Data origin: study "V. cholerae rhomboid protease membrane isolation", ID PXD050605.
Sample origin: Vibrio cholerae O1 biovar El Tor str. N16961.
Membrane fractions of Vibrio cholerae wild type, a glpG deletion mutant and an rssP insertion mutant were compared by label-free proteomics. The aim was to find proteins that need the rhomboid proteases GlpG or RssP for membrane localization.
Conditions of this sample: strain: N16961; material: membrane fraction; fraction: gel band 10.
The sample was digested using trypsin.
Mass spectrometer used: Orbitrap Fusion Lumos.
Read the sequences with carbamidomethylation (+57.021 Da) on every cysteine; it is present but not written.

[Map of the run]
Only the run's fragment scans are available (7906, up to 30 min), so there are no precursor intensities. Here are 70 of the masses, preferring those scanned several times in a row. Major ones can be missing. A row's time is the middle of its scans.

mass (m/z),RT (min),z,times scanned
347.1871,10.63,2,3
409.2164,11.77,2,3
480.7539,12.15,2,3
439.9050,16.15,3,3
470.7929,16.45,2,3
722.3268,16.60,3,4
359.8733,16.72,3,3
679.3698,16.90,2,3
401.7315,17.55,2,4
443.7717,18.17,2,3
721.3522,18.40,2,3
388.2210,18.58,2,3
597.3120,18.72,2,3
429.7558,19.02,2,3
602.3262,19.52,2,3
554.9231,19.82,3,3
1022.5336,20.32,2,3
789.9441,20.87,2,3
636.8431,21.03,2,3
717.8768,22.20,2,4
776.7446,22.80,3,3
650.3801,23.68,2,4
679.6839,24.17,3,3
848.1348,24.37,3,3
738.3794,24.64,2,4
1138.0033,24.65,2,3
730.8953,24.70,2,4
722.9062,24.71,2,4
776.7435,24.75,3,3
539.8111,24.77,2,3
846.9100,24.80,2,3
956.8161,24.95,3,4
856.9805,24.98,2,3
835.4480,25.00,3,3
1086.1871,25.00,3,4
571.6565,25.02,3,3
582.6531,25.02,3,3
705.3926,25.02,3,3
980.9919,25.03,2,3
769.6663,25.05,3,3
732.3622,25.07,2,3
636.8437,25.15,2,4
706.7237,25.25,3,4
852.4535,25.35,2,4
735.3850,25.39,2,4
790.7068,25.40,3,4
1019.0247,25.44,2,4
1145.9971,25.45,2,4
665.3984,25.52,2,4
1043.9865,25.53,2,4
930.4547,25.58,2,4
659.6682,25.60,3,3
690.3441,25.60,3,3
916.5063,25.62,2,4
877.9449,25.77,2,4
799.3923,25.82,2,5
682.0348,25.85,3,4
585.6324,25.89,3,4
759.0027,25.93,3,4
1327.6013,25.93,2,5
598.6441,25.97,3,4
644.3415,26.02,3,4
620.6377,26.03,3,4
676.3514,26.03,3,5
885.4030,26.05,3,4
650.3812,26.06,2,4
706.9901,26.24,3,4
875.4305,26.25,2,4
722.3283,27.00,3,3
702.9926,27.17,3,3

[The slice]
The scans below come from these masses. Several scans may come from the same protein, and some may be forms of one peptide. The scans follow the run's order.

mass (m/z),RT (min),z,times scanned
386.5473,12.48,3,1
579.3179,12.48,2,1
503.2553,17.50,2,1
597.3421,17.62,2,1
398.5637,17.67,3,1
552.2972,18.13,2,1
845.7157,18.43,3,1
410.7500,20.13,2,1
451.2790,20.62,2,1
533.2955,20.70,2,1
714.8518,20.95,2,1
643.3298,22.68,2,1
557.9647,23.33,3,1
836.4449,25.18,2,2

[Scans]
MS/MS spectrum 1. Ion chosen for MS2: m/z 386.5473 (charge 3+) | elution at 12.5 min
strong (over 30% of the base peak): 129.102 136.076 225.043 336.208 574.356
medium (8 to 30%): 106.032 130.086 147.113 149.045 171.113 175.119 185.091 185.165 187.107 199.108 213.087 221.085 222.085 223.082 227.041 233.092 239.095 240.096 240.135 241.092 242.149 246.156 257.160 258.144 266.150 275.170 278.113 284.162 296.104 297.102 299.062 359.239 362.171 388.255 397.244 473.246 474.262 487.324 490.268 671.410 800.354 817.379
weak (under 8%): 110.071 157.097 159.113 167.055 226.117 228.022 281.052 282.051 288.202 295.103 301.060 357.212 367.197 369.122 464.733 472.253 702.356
Likeliest peptide: VLKDNNDLAR
Match confidence: very likely, 90%
From: Protein HflC (hflC, Q9KV08)
Assigned peaks: 817.379 (y7), 175.119 (y1), 359.239 (y3), 246.156 (y2), 473.246 (y8++), 185.165 (a2), 474.262 (y4), 800.354 (y7-NH3), 702.356 (y6), 464.733 (y8-NH3++)
Probably mixed in: TPSVIQK/2 at m/z 386.73, with 147.113 (y1), 199.108 (b2), 275.170 (y2), 388.255 (y3), 487.324 (y4), 574.356 (y5), 671.410 (y6)

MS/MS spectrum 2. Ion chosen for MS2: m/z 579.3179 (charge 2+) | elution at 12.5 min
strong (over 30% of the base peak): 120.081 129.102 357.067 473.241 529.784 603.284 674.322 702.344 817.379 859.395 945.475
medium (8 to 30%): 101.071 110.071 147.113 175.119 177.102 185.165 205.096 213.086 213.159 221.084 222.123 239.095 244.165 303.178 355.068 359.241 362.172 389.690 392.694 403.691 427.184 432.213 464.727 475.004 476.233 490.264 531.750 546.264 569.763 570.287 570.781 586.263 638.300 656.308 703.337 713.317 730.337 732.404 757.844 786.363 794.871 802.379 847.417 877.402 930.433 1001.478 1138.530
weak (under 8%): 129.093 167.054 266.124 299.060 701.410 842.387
Same neutral mass as scan 1, at another charge and at about the same time. Recurring here: scan 1's y1, y3, y7 and y8++.
Likeliest peptide: VLKDNNDLAR
Match confidence: near certain, 99%
From: Protein HflC (hflC, Q9KV08)
Assigned peaks: 817.379 (y7), 473.241 (y8++), 945.475 (y8), 529.784 (y9++), 185.165 (a2), 175.119 (y1), 213.159 (b2), 359.241 (y3), 464.727 (y8-NH3++)

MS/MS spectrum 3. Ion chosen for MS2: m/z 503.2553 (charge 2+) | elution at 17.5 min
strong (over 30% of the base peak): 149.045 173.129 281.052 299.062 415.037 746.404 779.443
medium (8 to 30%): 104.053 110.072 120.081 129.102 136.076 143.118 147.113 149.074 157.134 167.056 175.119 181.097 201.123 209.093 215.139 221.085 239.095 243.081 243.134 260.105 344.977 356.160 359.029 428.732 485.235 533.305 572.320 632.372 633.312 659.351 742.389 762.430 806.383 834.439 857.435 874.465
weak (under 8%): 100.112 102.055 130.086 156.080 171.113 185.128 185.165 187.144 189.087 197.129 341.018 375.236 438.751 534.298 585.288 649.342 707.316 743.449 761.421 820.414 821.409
Likeliest peptide: MQLEESLR
Match confidence: near certain, 99%
From: ATP-dependent protease ATPase subunit HslU (hslU, Q9KNQ7)
Assigned peaks: 746.404 (y6), 104.053 (imm. M), 175.119 (y1), 260.105 (b2), 857.435 (y7-NH3), 874.465 (y7), 356.160 (b3-NH3), 428.732 (y7-H2O++), 243.081 (b2-NH3), 375.236 (y3), 102.055 (imm. E)

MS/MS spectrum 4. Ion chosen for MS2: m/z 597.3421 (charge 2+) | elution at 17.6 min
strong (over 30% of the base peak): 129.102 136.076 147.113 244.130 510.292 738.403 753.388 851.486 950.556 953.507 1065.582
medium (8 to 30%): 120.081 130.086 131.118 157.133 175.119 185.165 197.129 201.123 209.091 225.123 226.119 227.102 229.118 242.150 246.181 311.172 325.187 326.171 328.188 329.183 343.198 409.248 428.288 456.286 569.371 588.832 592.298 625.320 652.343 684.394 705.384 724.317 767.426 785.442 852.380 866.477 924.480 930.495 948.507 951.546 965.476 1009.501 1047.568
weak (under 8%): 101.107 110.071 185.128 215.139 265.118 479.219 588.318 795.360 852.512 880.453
Likeliest peptide: KDVIIDTYVK
Match confidence: near certain, 99%
From: Protein HflC (hflC, Q9KV08)
Assigned peaks: 129.102 (y1-H2O), 1065.582 (y9), 738.403 (y6), 851.486 (y7), 950.556 (y8), 147.113 (y1), 510.292 (y4), 244.130 (b2), 136.076 (imm. Y), 246.181 (y2), 948.507 (b8), 343.198 (b3), 625.320 (y5), 226.119 (b2-H2O), 588.832 (precursor-NH3++), 130.086 (y1-NH3), 227.102 (b2-NH3), 201.123 (internal ID-CO), 785.442 (b7), 684.394 (b6), 1047.568 (b9), 456.286 (b4), 409.248 (y3), 428.288 (a4), 326.171 (b3-NH3), 569.371 (b5), 325.187 (b3-H2O), 229.118 (internal ID), 328.188 (internal DVI), 767.426 (b7-H2O), 930.495 (b8-H2O), 101.107 (a1), 265.118 (internal TY)
Probably mixed in: IQSITGSVAYR/2 at m/z 597.83, with 175.119 (y1), 242.150 (b2), 329.183 (b3), 652.343 (y6), 753.388 (y7), 866.477 (y8), 953.507 (y9)

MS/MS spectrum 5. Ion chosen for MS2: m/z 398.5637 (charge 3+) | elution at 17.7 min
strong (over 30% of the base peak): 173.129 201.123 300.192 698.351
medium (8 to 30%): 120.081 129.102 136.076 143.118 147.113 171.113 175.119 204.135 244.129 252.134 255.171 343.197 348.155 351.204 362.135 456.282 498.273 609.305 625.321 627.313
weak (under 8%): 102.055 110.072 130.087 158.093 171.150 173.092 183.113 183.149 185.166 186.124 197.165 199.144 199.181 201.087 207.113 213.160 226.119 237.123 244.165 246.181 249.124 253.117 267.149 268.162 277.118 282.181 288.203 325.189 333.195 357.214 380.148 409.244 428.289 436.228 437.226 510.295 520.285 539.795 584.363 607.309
The same neutral mass as scan 4, in a different charge state and at about the same time. Recurring here: scan 4's b2, b3, b4, y1, y2, y3, y4 and y5.
Likeliest peptide: KDVIIDTYVK
Match confidence: near certain, 99%
From: Protein HflC (hflC, Q9KV08)
Assigned peaks: 129.102 (y1-H2O), 456.282 (b4), 136.076 (imm. Y), 147.113 (y1), 625.321 (y5), 343.197 (b3), 244.129 (b2), 130.087 (y1-NH3), 246.181 (y2), 510.295 (y4), 428.289 (a4), 607.309 (y5-H2O), 226.119 (b2-H2O), 325.189 (b3-H2O), 409.244 (y3)

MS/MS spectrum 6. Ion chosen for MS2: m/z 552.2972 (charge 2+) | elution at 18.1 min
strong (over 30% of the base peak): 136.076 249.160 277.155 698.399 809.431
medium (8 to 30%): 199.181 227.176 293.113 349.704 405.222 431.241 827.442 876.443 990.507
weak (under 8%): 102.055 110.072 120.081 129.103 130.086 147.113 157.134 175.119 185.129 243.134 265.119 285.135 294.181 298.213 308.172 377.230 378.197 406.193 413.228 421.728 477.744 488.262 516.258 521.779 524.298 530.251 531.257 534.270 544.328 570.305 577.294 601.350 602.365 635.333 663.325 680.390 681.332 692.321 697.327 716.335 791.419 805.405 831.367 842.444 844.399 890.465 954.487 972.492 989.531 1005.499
Likeliest peptide: IYEPGLHFK
Match confidence: near certain, 99%
From: Protein HflC (hflC, Q9KV08)
Assigned peaks: 698.399 (y6), 249.160 (a2), 277.155 (b2), 136.076 (imm. Y), 809.431 (y7-H2O), 990.507 (y8), 827.442 (y7), 405.222 (y7-H2O++), 431.241 (y3), 293.113 (internal YE), 349.704 (y6++), 601.350 (y5), 265.119 (internal YE-CO), 294.181 (y2), 285.135 (internal HF), 110.072 (imm. H), 147.113 (y1), 129.103 (y1-H2O), 544.328 (y4), 120.081 (imm. F), 413.228 (y3-H2O), 130.086 (y1-NH3), 972.492 (y8-H2O), 102.055 (imm. E), 308.172 (internal GLH)

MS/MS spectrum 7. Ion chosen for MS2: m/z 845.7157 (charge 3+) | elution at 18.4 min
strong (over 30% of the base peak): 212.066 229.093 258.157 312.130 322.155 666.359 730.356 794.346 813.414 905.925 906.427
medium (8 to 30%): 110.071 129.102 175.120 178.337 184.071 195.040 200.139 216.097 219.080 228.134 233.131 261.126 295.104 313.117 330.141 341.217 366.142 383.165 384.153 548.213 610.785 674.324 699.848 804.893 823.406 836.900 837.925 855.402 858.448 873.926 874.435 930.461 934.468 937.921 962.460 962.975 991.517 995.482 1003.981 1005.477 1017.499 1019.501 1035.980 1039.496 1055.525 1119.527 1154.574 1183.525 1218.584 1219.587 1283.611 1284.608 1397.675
Likeliest peptide: no peptide assigned

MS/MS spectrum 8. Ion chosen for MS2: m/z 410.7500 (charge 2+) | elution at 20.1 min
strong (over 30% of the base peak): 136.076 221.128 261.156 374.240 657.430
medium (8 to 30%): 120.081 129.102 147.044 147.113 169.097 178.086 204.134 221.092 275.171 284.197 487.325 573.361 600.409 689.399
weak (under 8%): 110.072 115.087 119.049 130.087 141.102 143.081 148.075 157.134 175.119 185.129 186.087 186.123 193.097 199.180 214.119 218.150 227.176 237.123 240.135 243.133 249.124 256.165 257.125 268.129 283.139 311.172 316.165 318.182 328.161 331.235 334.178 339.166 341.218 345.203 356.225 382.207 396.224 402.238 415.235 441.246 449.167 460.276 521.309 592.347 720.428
Likeliest peptide: YGLLLGGK
Match confidence: near certain, 99%
From: Geranyltranstransferase (VC_0890, Q9KTL2)
Assigned peaks: 136.076 (imm. Y), 657.430 (y7), 261.156 (y3), 374.240 (y4), 487.325 (y5), 221.092 (b2), 204.134 (y2), 600.409 (y6), 147.113 (y1), 129.102 (y1-H2O), 284.197 (internal GLL), 316.165 (b3-H2O), 193.097 (a2), 130.087 (y1-NH3), 186.123 (y2-H2O), 199.180 (internal LL-CO), 334.178 (b3), 227.176 (internal LL), 402.238 (precursor-NH3++), 341.218 (internal LLGG)
Probably mixed in: IAAANVPAFVAGK/3 at m/z 410.24, with 185.129 (b2), 256.165 (b3), 275.171 (y3), 441.246 (b5), 521.309 (y5), 592.347 (y6), 689.399 (y7)

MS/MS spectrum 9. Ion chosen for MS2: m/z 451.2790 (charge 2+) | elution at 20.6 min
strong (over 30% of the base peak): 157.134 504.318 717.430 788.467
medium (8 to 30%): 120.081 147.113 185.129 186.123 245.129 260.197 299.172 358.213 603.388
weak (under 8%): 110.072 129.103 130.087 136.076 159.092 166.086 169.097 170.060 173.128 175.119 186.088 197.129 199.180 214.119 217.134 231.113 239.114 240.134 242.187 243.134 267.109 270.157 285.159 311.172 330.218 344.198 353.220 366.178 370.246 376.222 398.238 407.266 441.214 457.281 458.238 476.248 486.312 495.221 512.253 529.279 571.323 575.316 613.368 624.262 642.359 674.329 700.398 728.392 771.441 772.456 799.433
Likeliest peptide: LANVPFIK
Match confidence: near certain, 99%
From: ATP-dependent protease ATPase subunit HslU (hslU, Q9KNQ7)
Assigned peaks: 504.318 (y4), 157.134 (a2), 788.467 (y7), 717.430 (y6), 245.129 (internal PF), 185.129 (b2), 358.213 (internal PFI), 260.197 (y2), 299.172 (b3), 120.081 (imm. F), 147.113 (y1), 603.388 (y5), 186.123 (internal NV-CO), 129.103 (y1-H2O), 700.398 (y6-NH3), 217.134 (internal PF-CO), 130.087 (y1-NH3), 771.441 (y7-NH3), 407.266 (y3), 186.088 (internal AN), 214.119 (internal NV), 370.246 (a4), 642.359 (b6), 242.187 (y2-H2O), 311.172 (internal NVP), 197.129 (internal VP), 458.238 (internal NVPF), 344.198 (internal VPF), 398.238 (b4), 457.281 (internal VPFI)

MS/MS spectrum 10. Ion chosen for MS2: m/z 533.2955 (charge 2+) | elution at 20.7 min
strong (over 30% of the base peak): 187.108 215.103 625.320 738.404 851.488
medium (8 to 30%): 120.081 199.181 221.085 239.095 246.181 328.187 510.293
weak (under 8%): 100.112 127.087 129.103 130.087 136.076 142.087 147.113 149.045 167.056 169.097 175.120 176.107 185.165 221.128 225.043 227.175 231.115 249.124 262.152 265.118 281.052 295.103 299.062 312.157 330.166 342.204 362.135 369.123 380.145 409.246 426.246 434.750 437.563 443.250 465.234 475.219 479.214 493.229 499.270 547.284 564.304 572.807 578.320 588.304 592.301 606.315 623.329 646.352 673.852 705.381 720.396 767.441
Relative to scan 5, this peptide measures about 128.09 Da lighter. Recurring here: that scan's y1, y2, y3, y4 and y5. Shifted by that mass: scan 5's b3 to 215.103 (b2 here), b4 to 328.187 (b3 here).
Likeliest peptide: DVIIDTYVK
Match confidence: near certain, 99%
From: Protein HflC (hflC, Q9KV08)
Assigned peaks: 187.108 (a2), 851.488 (y7), 738.404 (y6), 625.320 (y5), 215.103 (b2), 510.293 (y4), 199.181 (internal II-CO), 328.187 (b3), 246.181 (y2), 147.113 (y1), 409.246 (y3), 136.076 (imm. Y), 380.145 (internal DTY), 362.135 (internal DTY-H2O), 227.175 (internal II), 493.229 (internal IDTY), 479.214 (internal DTYV), 129.103 (y1-H2O), 330.166 (internal IDT), 443.250 (internal IIDT), 342.204 (internal IID), 265.118 (internal TY), 130.087 (y1-NH3), 312.157 (internal IDT-H2O), 426.246 (y7++), 720.396 (y6-H2O)

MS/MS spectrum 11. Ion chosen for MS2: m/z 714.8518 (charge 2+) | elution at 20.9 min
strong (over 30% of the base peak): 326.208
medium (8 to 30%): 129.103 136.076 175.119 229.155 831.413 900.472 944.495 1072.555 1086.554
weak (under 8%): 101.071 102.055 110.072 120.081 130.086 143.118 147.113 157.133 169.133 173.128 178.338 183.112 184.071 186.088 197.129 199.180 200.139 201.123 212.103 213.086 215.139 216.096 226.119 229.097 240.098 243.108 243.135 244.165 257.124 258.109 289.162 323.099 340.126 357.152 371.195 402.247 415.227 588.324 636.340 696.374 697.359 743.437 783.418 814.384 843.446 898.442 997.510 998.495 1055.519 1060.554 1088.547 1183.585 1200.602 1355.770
Likeliest peptide: NNQQLDQWLNR
Match confidence: near certain, 99%
From: Geranyltranstransferase (VC_0890, Q9KTL2)
Assigned peaks: 1072.555 (y8), 944.495 (y7), 175.119 (y1), 831.413 (y6), 101.071 (imm. Q), 289.162 (y2), 588.324 (y4), 402.247 (y3), 1055.519 (y8-NH3), 1183.585 (y9-NH3), 340.126 (b3-NH3), 357.152 (b3), 814.384 (y6-NH3)

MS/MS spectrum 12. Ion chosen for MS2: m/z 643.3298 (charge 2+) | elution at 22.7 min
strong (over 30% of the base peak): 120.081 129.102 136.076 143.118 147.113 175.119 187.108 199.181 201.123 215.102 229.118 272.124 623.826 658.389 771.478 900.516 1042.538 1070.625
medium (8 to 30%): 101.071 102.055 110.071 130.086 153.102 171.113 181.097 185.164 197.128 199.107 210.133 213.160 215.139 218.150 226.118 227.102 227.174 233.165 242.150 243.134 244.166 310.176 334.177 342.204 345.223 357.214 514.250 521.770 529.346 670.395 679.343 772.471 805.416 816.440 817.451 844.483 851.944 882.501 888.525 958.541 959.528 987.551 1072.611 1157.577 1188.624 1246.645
Likeliest peptide: KDPEFFSFLR
Match confidence: very likely, 90%
From: Protein HflC (hflC, Q9KV08)
Assigned peaks: 120.081 (imm. F), 1042.538 (y8), 175.119 (y1), 816.440 (y6), 1157.577 (y9), 227.102 (b2-NH3), 521.770 (y8++), 226.118 (b2-H2O), 102.055 (imm. E)
Probably mixed in: DVGIEIEAIAVR/2 at m/z 642.86, with 215.102 (b2), 272.124 (b3), 345.223 (y3), 514.250 (b5), 529.346 (y5), 658.389 (y6), 771.478 (y7), 900.516 (y8), 1070.625 (y10)

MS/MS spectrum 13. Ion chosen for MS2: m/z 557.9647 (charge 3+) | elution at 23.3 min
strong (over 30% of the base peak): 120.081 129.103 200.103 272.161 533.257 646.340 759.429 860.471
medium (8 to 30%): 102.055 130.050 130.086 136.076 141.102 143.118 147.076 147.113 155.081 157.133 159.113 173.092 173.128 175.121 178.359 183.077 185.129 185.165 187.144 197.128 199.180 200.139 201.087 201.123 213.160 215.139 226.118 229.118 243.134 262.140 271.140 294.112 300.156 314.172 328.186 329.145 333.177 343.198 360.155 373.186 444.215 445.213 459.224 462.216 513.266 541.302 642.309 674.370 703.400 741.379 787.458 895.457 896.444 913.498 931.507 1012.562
Likeliest peptide: AQAELEVATILAEADK
Match confidence: near certain, 99%
From: Protein HflC (hflC, Q9KV08)
Assigned peaks: 646.340 (y6), 533.257 (y5), 272.161 (internal VAT), 860.471 (y8), 129.103 (y1-H2O), 200.103 (b2), 759.429 (y7), 931.507 (y9), 201.087 (internal AE), 642.309 (b6), 187.144 (internal TI-CO), 333.177 (y3), 462.216 (y4), 183.077 (b2-NH3), 741.379 (b7), 243.134 (internal EL), 215.139 (internal TI), 314.172 (internal AEL), 201.123 (internal EV-CO), 913.498 (y9-H2O), 147.113 (y1), 185.129 (internal LA), 229.118 (internal EV), 895.457 (b9-H2O), 102.055 (imm. E), 262.140 (y2), 155.081 (internal AT-H2O), 173.092 (internal AT), 271.140 (b3), 1012.562 (y10-H2O), 513.266 (b5), 197.128 (internal TI-H2O), 896.444 (b9-NH3), 157.133 (internal LA-CO), 130.086 (y1-NH3), 300.156 (internal EVA), 329.145 (internal QAE)

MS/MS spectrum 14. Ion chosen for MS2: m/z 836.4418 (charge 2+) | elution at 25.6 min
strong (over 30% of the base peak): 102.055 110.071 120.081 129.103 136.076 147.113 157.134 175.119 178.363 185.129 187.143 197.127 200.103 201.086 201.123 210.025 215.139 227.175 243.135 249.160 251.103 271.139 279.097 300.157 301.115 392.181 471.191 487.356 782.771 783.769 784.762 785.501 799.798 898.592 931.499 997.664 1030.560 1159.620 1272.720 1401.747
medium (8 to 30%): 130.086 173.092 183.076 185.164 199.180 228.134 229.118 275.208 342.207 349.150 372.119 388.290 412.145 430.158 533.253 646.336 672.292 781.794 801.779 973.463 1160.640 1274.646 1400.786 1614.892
The same neutral mass as scan 13, in a different charge state, but 2 min later. Shared peaks include that scan's b2, b3, y1, y5, y6 and y9.
Likeliest peptide: AQAELEVATILAEADK
Match confidence: near certain, 99%
From: Protein HflC (hflC, Q9KV08)
Assigned peaks: 129.103 (y1-H2O), 200.103 (b2), 1159.620 (y11), 1030.560 (y10), 147.113 (y1), 1401.747 (y13), 931.499 (y9), 102.055 (imm. E), 271.139 (b3), 1272.720 (y12), 183.076 (b2-NH3), 646.336 (y6), 533.253 (y5), 130.086 (y1-NH3)

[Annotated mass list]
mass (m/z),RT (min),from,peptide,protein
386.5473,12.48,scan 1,VLKDNNDLAR,hflC
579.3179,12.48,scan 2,VLKDNNDLAR,hflC
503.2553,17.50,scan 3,MQLEESLR,hslU
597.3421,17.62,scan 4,KDVIIDTYVK,hflC
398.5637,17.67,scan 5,KDVIIDTYVK,hflC
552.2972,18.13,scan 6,IYEPGLHFK,hflC
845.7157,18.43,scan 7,no label,-
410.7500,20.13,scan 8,YGLLLGGK,Geranyltranstransferase (Q9KTL2)
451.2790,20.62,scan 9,LANVPFIK,hslU
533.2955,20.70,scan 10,DVIIDTYVK,hflC
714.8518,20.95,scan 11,NNQQLDQWLNR,Geranyltranstransferase (Q9KTL2)
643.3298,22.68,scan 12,KDPEFFSFLR,hflC
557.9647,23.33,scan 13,AQAELEVATILAEADK,hflC
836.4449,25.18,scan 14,AQAELEVATILAEADK,hflC

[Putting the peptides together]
- Scans 1, 2, 4, 5, 6, 10, 12, 13 and 14: 6 peptides of Protein HflC (hflC, Q9KV08). These scans cover residues 37-55, 85-94, 242-257 and 280-289 of its 326 residues.
- Scans 3 and 9: 2 peptides of ATP-dependent protease ATPase subunit HslU (hslU, Q9KNQ7). These scans cover residues 38-45 and 73-80 of its 443 residues.
- Scans 8 and 11: 2 peptides of Geranyltranstransferase (VC_0890, Q9KTL2). These scans cover residues 12-22 and 36-43 of its 294 residues.